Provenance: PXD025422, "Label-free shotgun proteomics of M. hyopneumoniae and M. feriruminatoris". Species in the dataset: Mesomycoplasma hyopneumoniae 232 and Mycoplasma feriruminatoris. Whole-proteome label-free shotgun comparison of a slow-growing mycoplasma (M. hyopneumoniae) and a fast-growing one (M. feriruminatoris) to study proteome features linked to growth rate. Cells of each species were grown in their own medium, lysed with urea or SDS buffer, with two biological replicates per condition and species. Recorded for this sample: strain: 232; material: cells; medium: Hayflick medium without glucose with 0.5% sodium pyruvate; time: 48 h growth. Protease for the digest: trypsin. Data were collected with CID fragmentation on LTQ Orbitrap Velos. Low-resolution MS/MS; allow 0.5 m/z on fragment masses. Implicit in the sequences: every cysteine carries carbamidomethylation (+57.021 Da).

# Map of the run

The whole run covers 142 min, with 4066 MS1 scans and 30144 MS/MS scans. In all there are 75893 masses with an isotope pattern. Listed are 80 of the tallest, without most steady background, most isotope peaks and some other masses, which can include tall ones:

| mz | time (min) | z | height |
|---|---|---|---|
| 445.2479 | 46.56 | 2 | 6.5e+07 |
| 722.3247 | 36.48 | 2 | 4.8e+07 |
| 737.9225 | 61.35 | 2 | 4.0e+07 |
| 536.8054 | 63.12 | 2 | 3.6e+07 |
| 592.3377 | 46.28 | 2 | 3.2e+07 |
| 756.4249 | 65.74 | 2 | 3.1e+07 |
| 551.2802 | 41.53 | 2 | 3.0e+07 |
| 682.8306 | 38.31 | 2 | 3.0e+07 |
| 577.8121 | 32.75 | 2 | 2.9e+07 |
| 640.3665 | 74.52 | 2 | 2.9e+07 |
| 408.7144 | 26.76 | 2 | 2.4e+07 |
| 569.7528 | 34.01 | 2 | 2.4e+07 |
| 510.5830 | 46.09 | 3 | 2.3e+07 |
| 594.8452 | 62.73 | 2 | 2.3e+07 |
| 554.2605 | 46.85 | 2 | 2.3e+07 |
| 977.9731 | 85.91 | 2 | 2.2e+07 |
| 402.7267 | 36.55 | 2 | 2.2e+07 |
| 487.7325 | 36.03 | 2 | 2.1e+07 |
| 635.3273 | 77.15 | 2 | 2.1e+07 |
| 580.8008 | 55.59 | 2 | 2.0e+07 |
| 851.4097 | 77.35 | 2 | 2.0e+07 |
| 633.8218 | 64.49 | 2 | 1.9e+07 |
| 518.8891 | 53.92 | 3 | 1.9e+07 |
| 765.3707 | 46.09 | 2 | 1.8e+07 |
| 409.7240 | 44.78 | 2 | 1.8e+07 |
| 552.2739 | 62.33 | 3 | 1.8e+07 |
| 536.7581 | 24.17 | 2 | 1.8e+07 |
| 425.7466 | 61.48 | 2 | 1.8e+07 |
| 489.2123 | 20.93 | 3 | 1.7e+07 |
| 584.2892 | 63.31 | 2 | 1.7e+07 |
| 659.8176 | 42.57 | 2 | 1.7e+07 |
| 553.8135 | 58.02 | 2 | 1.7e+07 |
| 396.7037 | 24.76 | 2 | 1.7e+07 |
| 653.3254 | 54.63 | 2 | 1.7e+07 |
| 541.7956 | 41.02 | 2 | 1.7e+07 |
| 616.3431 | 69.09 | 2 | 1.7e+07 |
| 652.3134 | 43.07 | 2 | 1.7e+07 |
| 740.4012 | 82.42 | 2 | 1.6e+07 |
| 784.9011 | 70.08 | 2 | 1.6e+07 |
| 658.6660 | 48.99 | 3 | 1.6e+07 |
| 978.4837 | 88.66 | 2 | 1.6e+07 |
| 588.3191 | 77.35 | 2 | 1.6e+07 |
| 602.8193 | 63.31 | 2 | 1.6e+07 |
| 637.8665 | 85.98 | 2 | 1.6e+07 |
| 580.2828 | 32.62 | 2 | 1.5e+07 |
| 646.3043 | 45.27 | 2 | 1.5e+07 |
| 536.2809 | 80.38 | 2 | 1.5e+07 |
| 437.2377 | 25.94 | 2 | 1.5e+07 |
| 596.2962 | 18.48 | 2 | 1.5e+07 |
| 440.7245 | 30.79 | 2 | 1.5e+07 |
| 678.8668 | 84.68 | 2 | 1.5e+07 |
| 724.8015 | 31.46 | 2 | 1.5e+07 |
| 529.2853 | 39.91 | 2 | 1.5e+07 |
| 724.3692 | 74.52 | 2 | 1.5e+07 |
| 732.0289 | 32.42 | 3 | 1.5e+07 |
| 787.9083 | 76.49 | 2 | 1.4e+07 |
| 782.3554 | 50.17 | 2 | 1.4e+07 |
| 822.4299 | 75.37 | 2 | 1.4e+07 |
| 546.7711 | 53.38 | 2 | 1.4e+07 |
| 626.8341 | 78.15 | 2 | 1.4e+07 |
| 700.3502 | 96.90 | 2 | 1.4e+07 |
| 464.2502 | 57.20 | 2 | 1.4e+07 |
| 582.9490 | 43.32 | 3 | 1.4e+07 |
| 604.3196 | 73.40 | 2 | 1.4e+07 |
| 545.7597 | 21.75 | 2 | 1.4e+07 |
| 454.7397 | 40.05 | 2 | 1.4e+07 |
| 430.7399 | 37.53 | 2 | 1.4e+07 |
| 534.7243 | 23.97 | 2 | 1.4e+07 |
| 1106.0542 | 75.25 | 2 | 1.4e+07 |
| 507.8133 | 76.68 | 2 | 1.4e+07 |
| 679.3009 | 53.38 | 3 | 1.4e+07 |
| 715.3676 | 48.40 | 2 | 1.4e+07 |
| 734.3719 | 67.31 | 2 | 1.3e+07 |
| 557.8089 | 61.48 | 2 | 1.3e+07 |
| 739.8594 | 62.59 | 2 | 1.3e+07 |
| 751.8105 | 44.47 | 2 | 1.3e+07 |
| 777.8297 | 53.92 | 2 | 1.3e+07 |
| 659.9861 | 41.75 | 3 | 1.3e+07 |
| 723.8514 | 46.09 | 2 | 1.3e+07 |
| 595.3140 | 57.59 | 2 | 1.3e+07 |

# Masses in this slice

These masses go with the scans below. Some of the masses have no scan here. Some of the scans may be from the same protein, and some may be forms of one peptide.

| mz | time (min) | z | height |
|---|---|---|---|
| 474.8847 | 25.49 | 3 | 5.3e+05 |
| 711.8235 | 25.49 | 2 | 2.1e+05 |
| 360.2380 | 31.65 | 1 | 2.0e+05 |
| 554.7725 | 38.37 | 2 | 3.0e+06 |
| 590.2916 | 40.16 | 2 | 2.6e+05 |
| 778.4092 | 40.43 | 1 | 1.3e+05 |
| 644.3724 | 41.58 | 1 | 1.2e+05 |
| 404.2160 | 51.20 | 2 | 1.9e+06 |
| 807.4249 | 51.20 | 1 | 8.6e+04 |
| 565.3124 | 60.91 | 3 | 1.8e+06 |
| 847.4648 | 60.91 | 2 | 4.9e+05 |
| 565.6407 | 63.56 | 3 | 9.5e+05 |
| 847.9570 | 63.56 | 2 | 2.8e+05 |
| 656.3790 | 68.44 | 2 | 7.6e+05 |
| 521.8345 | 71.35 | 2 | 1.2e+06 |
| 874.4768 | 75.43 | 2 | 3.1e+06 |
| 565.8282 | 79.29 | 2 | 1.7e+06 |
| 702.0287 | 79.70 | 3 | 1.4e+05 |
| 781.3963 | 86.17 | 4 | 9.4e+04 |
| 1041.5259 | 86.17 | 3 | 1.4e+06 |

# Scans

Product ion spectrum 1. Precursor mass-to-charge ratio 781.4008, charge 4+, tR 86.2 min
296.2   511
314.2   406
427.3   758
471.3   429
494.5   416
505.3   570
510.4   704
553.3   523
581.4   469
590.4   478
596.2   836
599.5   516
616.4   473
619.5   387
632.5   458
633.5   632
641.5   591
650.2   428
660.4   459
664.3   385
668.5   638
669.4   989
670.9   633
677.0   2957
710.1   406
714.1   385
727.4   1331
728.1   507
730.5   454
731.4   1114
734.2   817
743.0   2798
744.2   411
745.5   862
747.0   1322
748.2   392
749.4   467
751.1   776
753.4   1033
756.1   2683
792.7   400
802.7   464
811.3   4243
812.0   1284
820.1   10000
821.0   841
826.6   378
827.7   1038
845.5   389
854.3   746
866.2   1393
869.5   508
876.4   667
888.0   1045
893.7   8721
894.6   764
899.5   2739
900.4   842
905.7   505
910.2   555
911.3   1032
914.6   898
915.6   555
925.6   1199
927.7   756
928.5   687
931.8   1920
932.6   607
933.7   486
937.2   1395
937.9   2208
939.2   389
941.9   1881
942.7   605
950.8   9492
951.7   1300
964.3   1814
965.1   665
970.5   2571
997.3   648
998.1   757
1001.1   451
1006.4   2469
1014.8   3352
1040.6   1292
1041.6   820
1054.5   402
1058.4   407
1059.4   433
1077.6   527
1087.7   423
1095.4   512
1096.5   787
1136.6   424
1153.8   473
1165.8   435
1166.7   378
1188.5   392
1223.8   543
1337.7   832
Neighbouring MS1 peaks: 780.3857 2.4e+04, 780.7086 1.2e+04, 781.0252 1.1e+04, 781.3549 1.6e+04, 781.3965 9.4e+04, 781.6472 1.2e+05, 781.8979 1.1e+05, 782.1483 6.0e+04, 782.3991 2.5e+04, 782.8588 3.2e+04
Hits:
1. LTVLTDSDSYQNFQGTAQIITVSHQIDK, 90%
Source protein: Pyruvate kinase (pyk, Q601E7, Mesomycoplasma hyopneumoniae)
Fragment matches: 820.1 [y15(2+)] | 950.8 [y17(2+)] | 893.7 [y16(2+)] | 1014.8 [y18(2+)] | 677.0 [y12(2+) or y18(3+)] | 743.0 [b13(2+)] | 899.5 [y24(3+)] | 756.1 [y14(2+)] | 970.5 [y26(3+)] | 937.2 [y25(3+)] | 727.4 [y6] | 747.0 [y14-18(2+)] | 1040.6 [y9] | 731.4 [y19(3+)] | 827.7 [y22(3+)] | 669.4 [b12(2+)] | 914.6 [b9-18] | 596.2 [y16(3+)] | 1337.7 [b12] | 1041.6 [y9 13C] | 427.3 [b4] | 915.6 [b9-18 13C] | 1077.6 [b10-18] | 1095.4 [b10] | 296.2 [b3-18] | 730.5 [b7] | 314.2 [b3] | 845.5 [b8]

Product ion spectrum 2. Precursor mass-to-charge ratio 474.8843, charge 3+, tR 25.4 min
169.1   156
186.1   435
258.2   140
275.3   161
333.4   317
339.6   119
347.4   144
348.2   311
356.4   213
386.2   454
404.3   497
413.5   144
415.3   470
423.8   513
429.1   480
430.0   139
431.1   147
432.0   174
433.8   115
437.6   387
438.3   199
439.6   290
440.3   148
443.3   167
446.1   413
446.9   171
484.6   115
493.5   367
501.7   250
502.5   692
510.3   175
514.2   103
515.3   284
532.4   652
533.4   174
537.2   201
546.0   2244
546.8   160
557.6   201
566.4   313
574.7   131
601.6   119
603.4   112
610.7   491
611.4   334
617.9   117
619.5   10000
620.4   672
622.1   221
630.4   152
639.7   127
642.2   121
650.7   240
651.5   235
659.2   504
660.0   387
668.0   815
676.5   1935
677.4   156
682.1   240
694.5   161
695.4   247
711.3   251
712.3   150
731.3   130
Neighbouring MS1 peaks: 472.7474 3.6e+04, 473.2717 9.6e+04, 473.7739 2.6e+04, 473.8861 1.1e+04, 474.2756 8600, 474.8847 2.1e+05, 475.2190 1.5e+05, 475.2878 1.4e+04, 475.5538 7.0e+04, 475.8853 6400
Hits:
1. ANFSHGNYQEQK, 99%
Source protein: Pyruvate kinase (pyk, Q601E7, Mesomycoplasma hyopneumoniae)
Fragment matches: 619.5 [y10(2+)] | 546.0 [y9(2+)] | 676.5 [y11(2+)] | 502.5 [y8(2+)] | 532.4 [y4] | 404.3 [y3] | 386.2 [y3-18] | 186.1 [b2] | 333.4 [b3] | 515.3 [y4-17] | 695.4 [y5] | 533.4 [y4 13C]

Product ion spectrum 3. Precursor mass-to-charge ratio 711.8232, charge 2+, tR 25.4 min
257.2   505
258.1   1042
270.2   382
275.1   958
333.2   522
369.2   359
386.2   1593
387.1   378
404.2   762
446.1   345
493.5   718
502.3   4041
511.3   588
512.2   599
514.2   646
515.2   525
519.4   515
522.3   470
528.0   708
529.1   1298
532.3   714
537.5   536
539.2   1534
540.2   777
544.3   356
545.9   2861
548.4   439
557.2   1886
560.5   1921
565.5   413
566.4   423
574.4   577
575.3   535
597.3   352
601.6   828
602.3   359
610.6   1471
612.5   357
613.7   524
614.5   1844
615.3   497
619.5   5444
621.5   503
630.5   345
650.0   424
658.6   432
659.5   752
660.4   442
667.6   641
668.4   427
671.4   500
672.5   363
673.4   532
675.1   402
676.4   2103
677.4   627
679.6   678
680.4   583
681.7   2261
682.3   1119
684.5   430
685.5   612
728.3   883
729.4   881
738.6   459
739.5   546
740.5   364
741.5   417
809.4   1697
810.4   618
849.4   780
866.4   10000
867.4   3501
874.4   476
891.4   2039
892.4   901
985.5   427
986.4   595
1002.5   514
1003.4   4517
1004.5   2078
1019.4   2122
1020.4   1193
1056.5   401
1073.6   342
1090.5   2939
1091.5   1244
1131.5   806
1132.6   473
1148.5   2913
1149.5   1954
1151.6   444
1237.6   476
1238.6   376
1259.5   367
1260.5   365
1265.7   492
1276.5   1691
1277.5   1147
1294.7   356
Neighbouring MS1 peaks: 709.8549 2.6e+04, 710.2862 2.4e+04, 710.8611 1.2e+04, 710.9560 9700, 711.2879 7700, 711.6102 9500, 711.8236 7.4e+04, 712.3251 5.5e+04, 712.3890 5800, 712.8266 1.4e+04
The same neutral mass as scan 2, in a different charge state and at about the same time. Shared peaks include that scan's b3, y3, y4, y8(2+), y9(2+), y10(2+) and y11(2+).
Hits:
1. ANFSHGNYQEQK, 99%
Source protein: Pyruvate kinase (pyk, Q601E7, Mesomycoplasma hyopneumoniae)
Fragment matches: 866.4 [y7] | 619.5 [y10(2+)] | 1003.4 [y8] | 502.3 [y8(2+)] | 867.4 [y7 13C] | 1090.5 [y9] | 1148.5 [b10] | 545.9 [y9(2+)] | 1019.4 [b9] | 676.4 [y11(2+)] | 1004.5 [y8 13C] | 891.4 [b8] | 1149.5 [b10 13C] | 557.2 [b5] | 809.4 [y6] | 1276.5 [b11] | 386.2 [y3-18] | 539.2 [b5-18] | 1091.5 [y9 13C] | 1020.4 [b9 13C] | 1277.5 [b11 13C] | 258.1 [y2-17] | 275.1 [y2] | 892.4 [b8 13C] | 728.3 [b7] | 1131.5 [b10-17] | 849.4 [y7-17] | 404.2 [y3] | 532.3 [y4] | 514.2 [y4-18] | 810.4 [y6 13C] | 986.4 [y8-17] | 333.2 [b3] | 257.2 [y2-18] | 1237.6 [y10] | 874.4 [b8-17] | 1132.6 [b10-17 13C] | 985.5 [y8-18] | 1238.6 [y10 13C] | 1259.5 [b11-17] | 1260.5 [b11-17 13C] | 597.3 [b6-17]

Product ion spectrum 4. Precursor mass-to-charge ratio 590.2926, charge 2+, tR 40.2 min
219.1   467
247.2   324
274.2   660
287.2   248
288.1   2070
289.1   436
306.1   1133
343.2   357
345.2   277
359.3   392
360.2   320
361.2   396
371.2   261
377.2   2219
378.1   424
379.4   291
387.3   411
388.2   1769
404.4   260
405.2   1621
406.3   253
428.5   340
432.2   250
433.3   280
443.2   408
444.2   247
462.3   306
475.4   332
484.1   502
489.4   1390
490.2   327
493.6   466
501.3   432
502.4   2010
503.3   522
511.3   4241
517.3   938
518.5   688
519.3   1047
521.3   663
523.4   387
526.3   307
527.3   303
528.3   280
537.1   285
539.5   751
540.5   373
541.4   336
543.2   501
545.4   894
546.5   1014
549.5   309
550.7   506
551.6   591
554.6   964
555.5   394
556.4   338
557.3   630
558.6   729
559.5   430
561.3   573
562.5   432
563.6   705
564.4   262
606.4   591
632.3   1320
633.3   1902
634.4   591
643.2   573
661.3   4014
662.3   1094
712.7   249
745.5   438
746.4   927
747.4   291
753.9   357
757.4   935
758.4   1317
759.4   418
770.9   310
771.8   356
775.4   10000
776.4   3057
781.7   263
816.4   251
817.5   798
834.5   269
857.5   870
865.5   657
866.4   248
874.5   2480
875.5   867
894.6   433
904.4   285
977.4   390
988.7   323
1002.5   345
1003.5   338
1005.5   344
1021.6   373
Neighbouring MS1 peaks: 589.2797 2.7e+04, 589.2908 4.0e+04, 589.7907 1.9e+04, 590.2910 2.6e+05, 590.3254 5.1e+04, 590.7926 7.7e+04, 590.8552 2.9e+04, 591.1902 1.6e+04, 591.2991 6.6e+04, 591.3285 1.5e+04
Hits:
1. ASFVNSGENVR, 99%
Source protein: Pyruvate kinase (pyk, Q601E7, Mesomycoplasma hyopneumoniae)
Fragment matches: 775.4 [y7] | 511.3 [y9(2+)] | 661.3 [y6] | 776.4 [y7 13C] | 874.5 [y8] | 377.2 [a4] | 288.1 [b3-18] | 502.4 [y9-18(2+)] | 388.2 [y3] | 405.2 [b4] | 758.4 [y7-17] | 306.1 [b3] | 662.3 [y6 13C] | 519.3 [b5] | 517.3 [y4] | 757.4 [y7-18] | 857.5 [y8-17] | 875.5 [y8 13C] | 274.2 [y2] | 557.3 [y5-17] | 606.4 [b6] | 501.3 [b5-18] | 759.4 [y7-17 13C] | 387.3 [b4-18] | 1005.5 [b10] | 371.2 [y3-17] | 406.3 [b4 13C]

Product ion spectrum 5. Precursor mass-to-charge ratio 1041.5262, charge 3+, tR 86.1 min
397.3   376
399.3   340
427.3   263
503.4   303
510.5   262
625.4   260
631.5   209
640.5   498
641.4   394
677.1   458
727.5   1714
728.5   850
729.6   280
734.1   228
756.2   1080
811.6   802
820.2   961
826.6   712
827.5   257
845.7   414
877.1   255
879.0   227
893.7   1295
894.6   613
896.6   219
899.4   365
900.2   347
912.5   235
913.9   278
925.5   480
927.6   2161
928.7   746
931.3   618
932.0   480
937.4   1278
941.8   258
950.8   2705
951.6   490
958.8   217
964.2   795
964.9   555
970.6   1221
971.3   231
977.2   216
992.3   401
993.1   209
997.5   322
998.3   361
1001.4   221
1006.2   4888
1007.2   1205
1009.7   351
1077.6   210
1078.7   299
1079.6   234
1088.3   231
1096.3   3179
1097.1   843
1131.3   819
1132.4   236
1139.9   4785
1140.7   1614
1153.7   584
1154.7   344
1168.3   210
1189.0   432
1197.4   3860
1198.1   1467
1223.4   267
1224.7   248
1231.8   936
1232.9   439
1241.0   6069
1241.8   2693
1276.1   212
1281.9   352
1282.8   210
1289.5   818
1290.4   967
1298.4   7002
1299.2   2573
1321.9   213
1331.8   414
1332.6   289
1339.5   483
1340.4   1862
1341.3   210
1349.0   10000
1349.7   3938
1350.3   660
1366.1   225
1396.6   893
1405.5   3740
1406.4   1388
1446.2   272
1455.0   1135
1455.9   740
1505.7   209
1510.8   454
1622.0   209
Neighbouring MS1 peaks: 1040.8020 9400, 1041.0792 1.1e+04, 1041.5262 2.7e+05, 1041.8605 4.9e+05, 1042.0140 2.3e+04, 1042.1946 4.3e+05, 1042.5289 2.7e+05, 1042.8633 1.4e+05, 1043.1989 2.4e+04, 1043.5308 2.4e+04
The same neutral mass as scan 1, at another charge and at about the same time. Shared peaks include scan 1's b4, y14(2+), y15(2+), y16(2+), y17(2+) and y25(3+).
Hits:
1. LTVLTDSDSYQNFQGTAQIITVSHQIDK, 99%
Source protein: Pyruvate kinase (pyk, Q601E7, Mesomycoplasma hyopneumoniae)
Fragment matches: 1349.0 [y24(2+)] | 1298.4 [y23(2+)] | 1241.0 [y22(2+)] | 1139.9 [y20(2+)] | 1197.4 [y21(2+)] | 1405.5 [y25(2+)] | 1096.3 [y19(2+)] | 950.8 [y17(2+)] | 927.6 [y8] | 727.5 [y6 or y13(2+)] | 893.7 [y16(2+)] | 937.4 [y25(3+)] | 1455.0 [y26(2+)] | 756.2 [y14(2+)] | 820.2 [y15(2+)] | 1231.8 [y22-18(2+)] | 1396.6 [y25-18(2+) or y25-17(2+)] | 928.7 [y8 13C] | 1153.7 [y10] | 1510.8 [y14] | 1154.7 [y10 13C] | 427.3 [b4] | 625.4 [b6-18] | 1077.6 [b10-18]

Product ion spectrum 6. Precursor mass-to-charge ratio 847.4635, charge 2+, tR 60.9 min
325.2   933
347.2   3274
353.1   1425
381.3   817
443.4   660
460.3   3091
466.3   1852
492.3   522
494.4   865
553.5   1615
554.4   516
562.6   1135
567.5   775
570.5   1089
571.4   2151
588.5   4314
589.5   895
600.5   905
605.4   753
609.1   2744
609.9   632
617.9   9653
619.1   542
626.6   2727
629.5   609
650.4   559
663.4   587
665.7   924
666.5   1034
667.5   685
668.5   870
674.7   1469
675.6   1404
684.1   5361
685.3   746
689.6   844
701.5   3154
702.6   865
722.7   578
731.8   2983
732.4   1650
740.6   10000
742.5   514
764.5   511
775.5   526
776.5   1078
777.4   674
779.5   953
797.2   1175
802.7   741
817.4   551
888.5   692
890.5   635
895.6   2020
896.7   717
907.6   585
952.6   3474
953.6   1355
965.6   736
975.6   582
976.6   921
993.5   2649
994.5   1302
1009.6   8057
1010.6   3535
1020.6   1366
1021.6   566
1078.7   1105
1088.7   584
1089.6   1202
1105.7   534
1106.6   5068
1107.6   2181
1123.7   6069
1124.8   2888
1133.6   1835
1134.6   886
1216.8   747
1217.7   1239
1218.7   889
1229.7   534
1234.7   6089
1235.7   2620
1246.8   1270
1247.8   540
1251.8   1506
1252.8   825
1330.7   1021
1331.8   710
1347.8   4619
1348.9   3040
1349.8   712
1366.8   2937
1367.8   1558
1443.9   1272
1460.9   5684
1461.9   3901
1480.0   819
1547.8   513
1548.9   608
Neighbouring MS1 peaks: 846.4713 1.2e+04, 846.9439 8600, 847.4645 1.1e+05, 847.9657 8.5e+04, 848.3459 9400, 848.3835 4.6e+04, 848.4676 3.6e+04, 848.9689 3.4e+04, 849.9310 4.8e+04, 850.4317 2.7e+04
Hits:
1. TLLDQNGGGHIQIISK, 99%
Source protein: Pyruvate kinase (pyk, Q601E7, Mesomycoplasma hyopneumoniae)
Fragment matches: 740.6 [y14(2+)] | 617.9 [b12(2+)] | 1009.6 [y10] | 1234.7 [b12] | 1123.7 [y11] | 1460.9 [b14] | 684.1 [y13(2+)] | 1106.6 [b11] | 1347.8 [b13] | 588.5 [y5] | 1461.9 [b14 13C] | 1010.6 [y10 13C] | 952.6 [y9] | 347.2 [y3] | 701.5 [y6] | 460.3 [y4] | 1348.9 [b13 13C] | 1366.8 [y13] | 1124.8 [y11 13C] | 626.6 [y12(2+)] | 993.5 [b10] | 1235.7 [b12 13C] | 1107.6 [b11 13C] | 571.4 [b5] | 895.6 [y8] | 553.5 [b5-18 or y11-18(2+)] | 1367.8 [y13 13C] | 1251.8 [y12] | 953.6 [y9 13C] | 994.5 [b10 13C] | 1443.9 [b14-17] | 1217.7 [b12-17] | 1089.6 [b11-17] | 797.2 [y15(2+)] | 562.6 [y11(2+)] | 1078.7 [a11] | 570.5 [y5-18] | 1330.7 [b13-17] | 976.6 [b10-17] | 589.5 [y5 13C] | 1218.7 [b12-17 13C] | 668.5 [b6-17] | 702.6 [y6 13C] | 1252.8 [y12 13C] | 1480.0 [y14] | 1216.8 [b12-18] | 685.3 [b6] | 965.6 [a10] | 896.7 [y8 13C] | 1331.8 [b13-17 13C] | 1548.9 [b15 13C] | 1088.7 [b11-18] | 975.6 [b10-18] | 1105.7 [y11-18] | 742.5 [b7] | 1547.8 [b15]

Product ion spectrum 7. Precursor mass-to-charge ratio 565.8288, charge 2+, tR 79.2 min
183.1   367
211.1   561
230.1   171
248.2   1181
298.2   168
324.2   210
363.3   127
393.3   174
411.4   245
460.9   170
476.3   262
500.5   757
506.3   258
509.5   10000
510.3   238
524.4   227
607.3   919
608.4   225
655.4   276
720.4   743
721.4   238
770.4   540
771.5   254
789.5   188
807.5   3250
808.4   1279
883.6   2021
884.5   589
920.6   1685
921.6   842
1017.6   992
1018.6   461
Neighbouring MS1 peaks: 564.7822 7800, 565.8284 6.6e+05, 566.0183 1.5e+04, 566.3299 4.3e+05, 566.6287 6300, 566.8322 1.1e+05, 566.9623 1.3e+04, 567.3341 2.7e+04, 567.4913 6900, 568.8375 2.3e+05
Hits:
1. IPISIMLDTK, 99%
Source protein: Pyruvate kinase (pyk, Q601E7, Mesomycoplasma hyopneumoniae)
Fragment matches: 509.5 [y9(2+)] | 807.5 [y7] | 883.6 [b8] | 920.6 [y8] | 808.4 [y7 13C] | 248.2 [y2] | 1017.6 [y9] | 607.3 [y5] | 921.6 [y8 13C] | 720.4 [y6] | 884.5 [b8 13C] | 211.1 [b2] | 1018.6 [y9 13C] | 183.1 [a2] | 655.4 [b6] | 476.3 [y4] | 506.3 [b5-18] | 411.4 [b4] | 721.4 [y6 13C] | 524.4 [b5] | 608.4 [y5 13C] | 324.2 [b3] | 789.5 [y7-18] | 393.3 [b4-18] | 363.3 [y3]

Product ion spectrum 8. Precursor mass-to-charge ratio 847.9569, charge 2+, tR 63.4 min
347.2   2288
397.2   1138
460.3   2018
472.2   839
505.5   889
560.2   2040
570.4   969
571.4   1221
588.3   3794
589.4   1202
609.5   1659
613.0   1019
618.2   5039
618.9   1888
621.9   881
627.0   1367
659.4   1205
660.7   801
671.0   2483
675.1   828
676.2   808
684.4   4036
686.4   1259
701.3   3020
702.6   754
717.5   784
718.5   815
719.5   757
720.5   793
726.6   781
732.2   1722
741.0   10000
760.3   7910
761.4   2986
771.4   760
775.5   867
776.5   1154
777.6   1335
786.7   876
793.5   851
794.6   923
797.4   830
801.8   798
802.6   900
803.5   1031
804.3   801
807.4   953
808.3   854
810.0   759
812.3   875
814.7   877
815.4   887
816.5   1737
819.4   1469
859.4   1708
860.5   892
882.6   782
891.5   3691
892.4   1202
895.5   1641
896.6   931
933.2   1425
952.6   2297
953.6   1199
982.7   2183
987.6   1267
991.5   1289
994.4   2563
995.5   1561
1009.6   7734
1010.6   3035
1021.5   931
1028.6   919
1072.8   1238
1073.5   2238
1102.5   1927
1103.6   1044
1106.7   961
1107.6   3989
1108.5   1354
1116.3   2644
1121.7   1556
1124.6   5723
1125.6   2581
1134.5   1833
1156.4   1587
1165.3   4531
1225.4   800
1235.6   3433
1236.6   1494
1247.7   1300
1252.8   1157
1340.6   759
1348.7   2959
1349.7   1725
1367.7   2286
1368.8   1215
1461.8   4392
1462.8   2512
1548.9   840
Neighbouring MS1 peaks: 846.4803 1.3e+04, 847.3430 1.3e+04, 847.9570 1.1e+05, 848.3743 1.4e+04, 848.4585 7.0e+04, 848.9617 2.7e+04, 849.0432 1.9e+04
Compared with scan 6, the neutral mass is about 0.99 Da heavier. Shared peaks include scan 6's y5, y6, y8, y9, y10, y12(2+), y14(2+) and y15(2+).
Hits:
1. TLLDQN(deam)GGGHIQIISK, 99%
Source protein: Pyruvate kinase (pyk, Q601E7, Mesomycoplasma hyopneumoniae)
Fragment matches: 741.0 [y14(2+)] | 1009.6 [y10] | 1124.6 [y11] | 1461.8 [b14] | 684.4 [y13(2+) or y6-17] | 1107.6 [b11] | 588.3 [y5] | 1235.6 [b12] | 1010.6 [y10 13C] | 701.3 [y6] | 1348.7 [b13] | 1125.6 [y11 13C] | 994.4 [b10] | 952.6 [y9] | 347.2 [y3] | 1367.7 [y13] | 460.3 [y4] | 1349.7 [b13 13C] | 895.5 [y8] | 995.5 [b10 13C] | 1236.6 [b12 13C] | 627.0 [y12(2+)] | 1108.5 [b11 13C] | 686.4 [b6] | 571.4 [b5 or y5-17] | 1368.8 [y13 13C] | 589.4 [y5 13C] | 953.6 [y9 13C] | 570.4 [y5-18] | 896.6 [y8 13C] | 505.5 [y10(2+)] | 1548.9 [b15] | 797.4 [y15(2+)]

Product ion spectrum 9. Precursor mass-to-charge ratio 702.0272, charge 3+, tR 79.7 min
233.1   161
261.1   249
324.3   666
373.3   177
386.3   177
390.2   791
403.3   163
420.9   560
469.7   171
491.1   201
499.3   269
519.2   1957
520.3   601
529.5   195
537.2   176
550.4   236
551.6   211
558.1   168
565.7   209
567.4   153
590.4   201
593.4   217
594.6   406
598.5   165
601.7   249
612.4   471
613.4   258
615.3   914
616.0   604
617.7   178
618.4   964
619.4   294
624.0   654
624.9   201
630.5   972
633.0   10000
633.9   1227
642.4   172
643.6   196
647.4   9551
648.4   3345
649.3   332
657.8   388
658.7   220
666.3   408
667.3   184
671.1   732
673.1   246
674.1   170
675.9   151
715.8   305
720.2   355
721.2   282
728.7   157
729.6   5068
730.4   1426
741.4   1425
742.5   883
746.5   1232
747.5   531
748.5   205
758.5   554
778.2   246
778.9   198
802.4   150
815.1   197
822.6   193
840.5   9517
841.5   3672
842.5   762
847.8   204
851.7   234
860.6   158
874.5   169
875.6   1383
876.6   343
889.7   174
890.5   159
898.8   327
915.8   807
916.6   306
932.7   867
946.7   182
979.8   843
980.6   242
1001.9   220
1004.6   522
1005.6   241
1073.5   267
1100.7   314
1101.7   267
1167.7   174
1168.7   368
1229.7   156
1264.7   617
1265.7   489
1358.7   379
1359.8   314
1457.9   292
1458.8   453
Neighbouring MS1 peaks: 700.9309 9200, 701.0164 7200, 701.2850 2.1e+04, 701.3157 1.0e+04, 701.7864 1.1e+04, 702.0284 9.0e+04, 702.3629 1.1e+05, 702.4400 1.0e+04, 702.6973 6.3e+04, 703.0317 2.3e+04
Hits:
1. RGDLGLEVPYEEVPFQQK, 99%
Source protein: Pyruvate kinase (pyk, Q601E7, Mesomycoplasma hyopneumoniae)
Fragment matches: 633.0 [y10(2+)] | 647.4 [y5] | 840.5 [b8] | 729.6 [b13(2+)] | 841.5 [b8 13C] | 648.4 [y5 13C] | 741.4 [b7] | 875.6 [y7] | 746.5 [y6] | 630.5 [y5-17] | 615.3 [b11(2+)] | 742.5 [b7 13C] | 979.8 [b17(2+)] | 915.8 [b16(2+)] | 324.3 [y5(2+)] | 1264.7 [y10] | 747.5 [y6 13C] | 1004.6 [y8] | 1265.7 [y10 13C] | 612.4 [b6] | 1358.7 [b12] | 876.6 [y7 13C] | 1100.7 [b10] | 1359.8 [b12 13C] | 1457.9 [b13] | 499.3 [b5] | 1101.7 [b10 13C] | 1005.6 [y8 13C] | 550.4 [y4]

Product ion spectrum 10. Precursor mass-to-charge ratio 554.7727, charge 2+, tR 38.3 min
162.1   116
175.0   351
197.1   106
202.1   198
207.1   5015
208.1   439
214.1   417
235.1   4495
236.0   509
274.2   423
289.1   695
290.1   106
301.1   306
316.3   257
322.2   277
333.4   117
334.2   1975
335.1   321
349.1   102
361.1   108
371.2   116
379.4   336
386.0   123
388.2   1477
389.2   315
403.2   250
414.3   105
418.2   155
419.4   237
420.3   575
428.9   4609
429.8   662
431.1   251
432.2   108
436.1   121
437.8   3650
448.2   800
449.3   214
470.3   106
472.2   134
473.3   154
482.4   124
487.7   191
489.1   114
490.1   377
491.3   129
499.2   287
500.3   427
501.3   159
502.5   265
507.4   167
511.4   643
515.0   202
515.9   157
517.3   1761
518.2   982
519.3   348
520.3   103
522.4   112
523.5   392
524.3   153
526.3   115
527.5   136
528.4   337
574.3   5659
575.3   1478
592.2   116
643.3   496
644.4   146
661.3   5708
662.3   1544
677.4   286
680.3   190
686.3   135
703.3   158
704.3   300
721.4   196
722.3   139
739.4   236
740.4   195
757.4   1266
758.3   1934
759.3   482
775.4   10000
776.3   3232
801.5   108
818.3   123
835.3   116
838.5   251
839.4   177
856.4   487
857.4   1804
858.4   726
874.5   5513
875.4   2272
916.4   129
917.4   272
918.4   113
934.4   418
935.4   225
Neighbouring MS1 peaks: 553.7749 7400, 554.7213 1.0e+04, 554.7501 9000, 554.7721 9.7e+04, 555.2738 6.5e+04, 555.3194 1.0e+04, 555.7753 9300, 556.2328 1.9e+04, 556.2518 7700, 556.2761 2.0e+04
Compared with scan 4, the neutral mass is about 71.04 Da lighter. Recurring here: scan 4's y2, y3, y4, y6, y7, y8 and y9(2+). Shifted by that mass: that scan's b3 to 235.1 (b2 here), b4 to 334.2 (b3 here), b5 to 448.2 (b4 here), b10 to 934.4 (b9 here).
Hits:
1. SFVNSGENVR, 99%
Source protein: Pyruvate kinase (pyk, Q601E7, Mesomycoplasma hyopneumoniae)
Fragment matches: 775.4 [y7] | 661.3 [y6] | 574.3 [y5] | 874.5 [y8] | 207.1 [a2] | 235.1 [b2] | 437.8 [y8(2+)] | 776.3 [y7 13C] | 875.4 [y8 13C] | 334.2 [b3] | 758.3 [y7-17] | 857.4 [y8-17] | 517.3 [y4] | 662.3 [y6 13C] | 388.2 [y3] | 757.4 [y7-18] | 448.2 [b4] | 858.4 [y8-17 13C] | 511.4 [y9(2+)] | 643.3 [y6-18] | 856.4 [y8-18] | 759.3 [y7-17 13C] | 500.3 [y4-17] | 274.2 [y2] | 934.4 [b9] | 175.0 [y1] | 389.2 [y3 13C] | 704.3 [b7-17] | 499.2 [y4-18] | 917.4 [b9-17] | 316.3 [b3-18] | 431.1 [b4-17] | 935.4 [b9 13C] | 449.3 [b4 13C] | 501.3 [y4-17 13C] | 644.4 [y6-18 13C] | 918.4 [b9-17 13C]

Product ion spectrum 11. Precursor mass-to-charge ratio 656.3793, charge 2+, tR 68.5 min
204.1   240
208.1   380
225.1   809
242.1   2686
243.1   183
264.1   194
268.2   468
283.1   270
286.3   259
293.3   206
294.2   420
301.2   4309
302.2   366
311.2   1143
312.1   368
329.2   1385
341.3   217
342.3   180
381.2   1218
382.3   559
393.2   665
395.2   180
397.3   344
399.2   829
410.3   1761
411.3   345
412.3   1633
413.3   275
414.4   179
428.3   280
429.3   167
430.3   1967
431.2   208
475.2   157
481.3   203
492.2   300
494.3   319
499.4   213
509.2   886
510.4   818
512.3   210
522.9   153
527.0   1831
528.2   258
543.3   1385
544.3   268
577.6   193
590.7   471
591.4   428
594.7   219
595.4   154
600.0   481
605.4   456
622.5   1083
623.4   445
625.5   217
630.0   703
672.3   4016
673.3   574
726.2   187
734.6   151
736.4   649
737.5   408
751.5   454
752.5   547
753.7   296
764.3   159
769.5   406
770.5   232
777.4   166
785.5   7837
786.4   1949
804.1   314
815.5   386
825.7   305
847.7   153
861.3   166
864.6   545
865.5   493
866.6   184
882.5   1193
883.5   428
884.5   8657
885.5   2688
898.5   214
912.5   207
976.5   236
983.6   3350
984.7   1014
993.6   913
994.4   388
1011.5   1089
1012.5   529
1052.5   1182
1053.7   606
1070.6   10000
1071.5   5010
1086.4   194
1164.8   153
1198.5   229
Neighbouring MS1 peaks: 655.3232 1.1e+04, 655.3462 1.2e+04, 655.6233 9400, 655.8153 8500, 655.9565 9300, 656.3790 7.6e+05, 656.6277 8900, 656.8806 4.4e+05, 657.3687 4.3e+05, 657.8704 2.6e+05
Hits:
1. LQSVVIEIEPGK, 99%
Source protein: Pyruvate kinase (pyk, Q601E7, Mesomycoplasma hyopneumoniae)
Fragment matches: 1070.6 [y10] | 884.5 [y8] | 785.5 [y7] | 1071.5 [y10 13C] | 301.2 [y3 or a3] | 672.3 [y6] | 983.6 [y9] | 885.5 [y8 13C] | 242.1 [b2] | 430.3 [y4] | 786.4 [y7 13C] | 527.0 [y10-18(2+)] | 410.3 [b4-18] | 412.3 [y4-18] | 329.2 [b3] | 543.3 [y5] | 882.5 [b8] | 1052.5 [y10-18] | 311.2 [b3-18] | 1011.5 [b9] | 622.5 [b6-18] | 984.7 [y9 13C] | 993.6 [b9-18] | 509.2 [b5-18] | 225.1 [b2-17] | 393.2 [y7(2+)] | 1053.7 [y10-18 13C] | 673.3 [y6 13C] | 752.5 [b7-17] | 1012.5 [b9 13C] | 751.5 [b7-18] | 883.5 [b8 13C] | 769.5 [b7] | 428.3 [b4] | 283.1 [y3-18] | 544.3 [y5 13C] | 204.1 [y2] | 770.5 [b7 13C] | 499.4 [a5] | 431.2 [y4 13C]

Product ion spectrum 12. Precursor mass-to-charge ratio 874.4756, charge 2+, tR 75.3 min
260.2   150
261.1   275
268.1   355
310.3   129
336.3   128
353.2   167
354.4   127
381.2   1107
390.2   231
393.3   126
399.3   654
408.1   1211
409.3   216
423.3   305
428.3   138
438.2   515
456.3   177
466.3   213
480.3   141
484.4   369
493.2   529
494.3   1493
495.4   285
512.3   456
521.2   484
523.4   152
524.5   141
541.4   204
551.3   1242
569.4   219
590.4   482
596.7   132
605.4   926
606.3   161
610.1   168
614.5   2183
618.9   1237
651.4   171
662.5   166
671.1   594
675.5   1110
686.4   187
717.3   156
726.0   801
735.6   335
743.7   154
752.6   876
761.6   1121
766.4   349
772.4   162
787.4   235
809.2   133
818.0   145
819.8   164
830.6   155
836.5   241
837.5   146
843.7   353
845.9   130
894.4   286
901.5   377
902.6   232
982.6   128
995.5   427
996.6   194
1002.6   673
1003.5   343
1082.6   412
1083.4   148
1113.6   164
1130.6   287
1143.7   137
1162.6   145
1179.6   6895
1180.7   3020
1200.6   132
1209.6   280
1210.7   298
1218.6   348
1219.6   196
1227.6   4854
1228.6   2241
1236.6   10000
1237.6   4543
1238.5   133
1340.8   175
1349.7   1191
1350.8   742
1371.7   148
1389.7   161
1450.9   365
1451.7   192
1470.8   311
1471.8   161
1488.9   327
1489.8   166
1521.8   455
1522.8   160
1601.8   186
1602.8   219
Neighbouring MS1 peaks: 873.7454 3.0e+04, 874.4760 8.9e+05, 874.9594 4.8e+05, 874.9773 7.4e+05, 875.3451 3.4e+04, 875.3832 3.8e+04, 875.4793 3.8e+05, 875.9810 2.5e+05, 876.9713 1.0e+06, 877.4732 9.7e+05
Hits:
1. IIATIGPSTQDYEVLK, 99%
Source protein: Pyruvate kinase (pyk, Q601E7, Mesomycoplasma hyopneumoniae)
Fragment matches: 1236.6 [y11] | 1179.6 [y10] | 1237.6 [y11 13C] | 1180.7 [y10 13C] | 494.3 [b5-18] | 551.3 [b6-18] | 618.9 [y11(2+)] | 1349.7 [y12] | 761.6 [y14(2+)] | 675.5 [y12(2+)] | 381.2 [b4-18] | 752.6 [y14-18(2+)] | 726.0 [y13(2+)] | 1350.8 [y12 13C] | 399.3 [b4] | 590.4 [y10(2+)] | 512.3 [b5] | 1521.8 [y14] | 995.5 [y8] | 1082.6 [y9] | 484.4 [a5] | 1450.9 [y13] | 766.4 [y6] | 1218.6 [y11-18] | 1488.9 [b14] | 1470.8 [b14-18] | 894.4 [y7] | 495.4 [b5-18 13C] | 836.5 [b9-18] | 569.4 [b6] | 541.4 [a6] | 996.6 [y8 13C] | 1451.7 [y13 13C] | 1489.8 [b14 13C] | 1522.8 [y14 13C] | 837.5 [b9-18 13C]

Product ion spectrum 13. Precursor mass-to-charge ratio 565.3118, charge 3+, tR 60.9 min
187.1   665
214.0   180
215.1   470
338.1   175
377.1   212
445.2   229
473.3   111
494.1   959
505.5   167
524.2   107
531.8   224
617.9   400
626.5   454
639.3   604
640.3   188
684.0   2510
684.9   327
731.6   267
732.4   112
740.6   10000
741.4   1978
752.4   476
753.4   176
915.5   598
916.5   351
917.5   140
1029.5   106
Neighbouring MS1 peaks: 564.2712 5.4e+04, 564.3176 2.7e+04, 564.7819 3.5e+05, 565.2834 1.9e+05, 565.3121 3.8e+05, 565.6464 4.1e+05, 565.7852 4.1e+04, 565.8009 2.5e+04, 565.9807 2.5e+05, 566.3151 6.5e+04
The same neutral mass as scan 6, at another charge and at about the same time. Recurring here: scan 6's y12(2+), y13(2+) and y14(2+).
Hits:
1. TLLDQNGGGHIQIISK, 90%
Source protein: Pyruvate kinase (pyk, Q601E7, Mesomycoplasma hyopneumoniae)
Fragment matches: 740.6 [y14(2+)] | 684.0 [y13(2+)] | 494.1 [y14(3+)] | 187.1 [a2] | 215.1 [b2] | 626.5 [y12(2+)] | 531.8 [y15(3+)]

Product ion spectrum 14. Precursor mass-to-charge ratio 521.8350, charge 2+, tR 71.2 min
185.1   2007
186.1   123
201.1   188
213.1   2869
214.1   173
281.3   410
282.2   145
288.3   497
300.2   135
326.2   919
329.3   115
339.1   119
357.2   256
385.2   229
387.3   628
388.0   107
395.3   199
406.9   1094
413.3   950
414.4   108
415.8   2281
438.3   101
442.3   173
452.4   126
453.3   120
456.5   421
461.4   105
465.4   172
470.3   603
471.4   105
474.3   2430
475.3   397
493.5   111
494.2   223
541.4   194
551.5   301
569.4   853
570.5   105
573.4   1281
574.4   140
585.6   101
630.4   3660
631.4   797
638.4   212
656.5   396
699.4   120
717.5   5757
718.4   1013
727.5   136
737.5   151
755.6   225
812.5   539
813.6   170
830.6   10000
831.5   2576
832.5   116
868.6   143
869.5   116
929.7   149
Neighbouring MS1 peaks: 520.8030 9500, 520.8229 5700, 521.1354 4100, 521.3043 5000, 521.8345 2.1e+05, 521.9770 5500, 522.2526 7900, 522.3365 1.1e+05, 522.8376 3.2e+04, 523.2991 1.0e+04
Hits:
1. LVLSGVSVIR, 99%
Source protein: Pyruvate kinase (pyk, Q601E7, Mesomycoplasma hyopneumoniae)
Fragment matches: 830.6 [y8] | 717.5 [y7] | 630.4 [y6] | 213.1 [b2] | 831.5 [y8 13C] | 474.3 [y4] | 415.8 [y8(2+)] | 185.1 [a2] | 573.4 [y5] | 406.9 [y8-18(2+)] | 718.4 [y7 13C] | 413.3 [b4] | 326.2 [b3] | 569.4 [b6] | 631.4 [y6 13C] | 387.3 [y3] | 470.3 [b5] | 812.5 [y8-18] | 288.3 [y2] | 475.3 [y4 13C] | 656.5 [b7] | 551.5 [b6-18] | 385.2 [a4] | 755.6 [b8] | 638.4 [b7-18] | 813.6 [y8-18 13C] | 574.4 [y5 13C] | 414.4 [b4 13C] | 471.4 [b5 13C] | 570.5 [b6 13C]

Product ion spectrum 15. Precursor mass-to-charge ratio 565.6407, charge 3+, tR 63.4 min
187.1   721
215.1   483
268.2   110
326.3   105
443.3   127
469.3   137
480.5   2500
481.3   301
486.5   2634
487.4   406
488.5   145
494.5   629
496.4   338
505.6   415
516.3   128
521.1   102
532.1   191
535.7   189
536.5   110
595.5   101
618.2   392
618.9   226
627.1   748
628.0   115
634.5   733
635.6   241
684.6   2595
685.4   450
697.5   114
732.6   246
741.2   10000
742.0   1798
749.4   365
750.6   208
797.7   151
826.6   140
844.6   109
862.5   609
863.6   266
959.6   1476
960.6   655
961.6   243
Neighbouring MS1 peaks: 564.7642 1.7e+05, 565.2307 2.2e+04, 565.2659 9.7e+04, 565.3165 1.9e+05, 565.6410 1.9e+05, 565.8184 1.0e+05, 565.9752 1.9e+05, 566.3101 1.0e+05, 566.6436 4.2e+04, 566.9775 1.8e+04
The same neutral mass as scan 8, in a different charge state and at about the same time. The peaks in common include that scan's y10(2+), y12(2+) and y14(2+).
Hits:
1. TLLDQN(deam)GGGHIQIISK, 70%
2. TLLDQNGGGHIQ(deam)IISK, 15%
The fragments leave the site open.
Source protein: Pyruvate kinase (pyk, Q601E7, Mesomycoplasma hyopneumoniae)
Fragment matches, taking the likeliest candidate: 741.2 [y14(2+)] | 684.6 [y13(2+)] | 627.1 [y12(2+)] | 187.1 [a2] | 494.5 [y14(3+)] | 215.1 [b2] | 505.6 [y10(2+)] | 496.4 [y10-18(2+)]

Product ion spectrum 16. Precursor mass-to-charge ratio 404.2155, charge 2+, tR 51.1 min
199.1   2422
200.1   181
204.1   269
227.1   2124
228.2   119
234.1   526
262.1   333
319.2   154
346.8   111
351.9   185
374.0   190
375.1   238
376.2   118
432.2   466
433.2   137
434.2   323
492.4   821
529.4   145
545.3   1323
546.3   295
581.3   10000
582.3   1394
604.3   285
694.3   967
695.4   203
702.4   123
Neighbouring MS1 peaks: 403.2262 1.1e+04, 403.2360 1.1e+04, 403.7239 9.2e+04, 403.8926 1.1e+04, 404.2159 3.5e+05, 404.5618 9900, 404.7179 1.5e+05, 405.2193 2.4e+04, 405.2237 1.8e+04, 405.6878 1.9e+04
Hits:
1. ILFDDGK, 99%
Source protein: Pyruvate kinase (pyk, Q601E7, Mesomycoplasma hyopneumoniae)
Fragment matches: 581.3 [y5] | 199.1 [a2] | 227.1 [b2] | 582.3 [y5 13C] | 694.3 [y6] | 434.2 [y4] | 604.3 [b5] | 204.1 [y2] | 695.4 [y6 13C]

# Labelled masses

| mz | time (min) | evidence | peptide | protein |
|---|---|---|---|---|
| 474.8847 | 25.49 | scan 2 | ANFSHGNYQEQK | pyk |
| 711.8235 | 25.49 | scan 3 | ANFSHGNYQEQK | pyk |
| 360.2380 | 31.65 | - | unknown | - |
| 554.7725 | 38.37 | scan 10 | SFVNSGENVR | pyk |
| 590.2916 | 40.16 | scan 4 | ASFVNSGENVR | pyk |
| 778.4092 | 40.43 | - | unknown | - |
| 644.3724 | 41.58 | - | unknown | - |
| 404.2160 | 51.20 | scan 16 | ILFDDGK | pyk |
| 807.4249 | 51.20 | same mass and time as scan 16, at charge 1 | ILFDDGK | pyk |
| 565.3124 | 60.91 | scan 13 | TLLDQNGGGHIQIISK | pyk |
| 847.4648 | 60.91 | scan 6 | TLLDQNGGGHIQIISK | pyk |
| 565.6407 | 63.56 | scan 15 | TLLDQN(deam)GGGHIQIISK (site uncertain) | pyk |
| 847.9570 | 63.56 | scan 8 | TLLDQN(deam)GGGHIQIISK | pyk |
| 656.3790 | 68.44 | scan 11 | LQSVVIEIEPGK | pyk |
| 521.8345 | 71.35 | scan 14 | LVLSGVSVIR | pyk |
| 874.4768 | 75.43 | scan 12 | IIATIGPSTQDYEVLK | pyk |
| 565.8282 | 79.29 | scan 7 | IPISIMLDTK | pyk |
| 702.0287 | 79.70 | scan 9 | RGDLGLEVPYEEVPFQQK | pyk |
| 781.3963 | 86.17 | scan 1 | LTVLTDSDSYQNFQGTAQIITVSHQIDK | pyk |
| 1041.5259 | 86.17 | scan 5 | LTVLTDSDSYQNFQGTAQIITVSHQIDK | pyk |

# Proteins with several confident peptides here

- Scans 1, 2, 3, 4, 5, 6, 7, 8, 9, 10, 11, 12, 13, 14, 15 and 16: 11 peptides of Pyruvate kinase (pyk, Q601E7, Mesomycoplasma hyopneumoniae). These scans cover residues 14-29, 31-52, 67-76, 98-125, 133-151, 201-211, 215-230 and 254-271 of its 478 residues.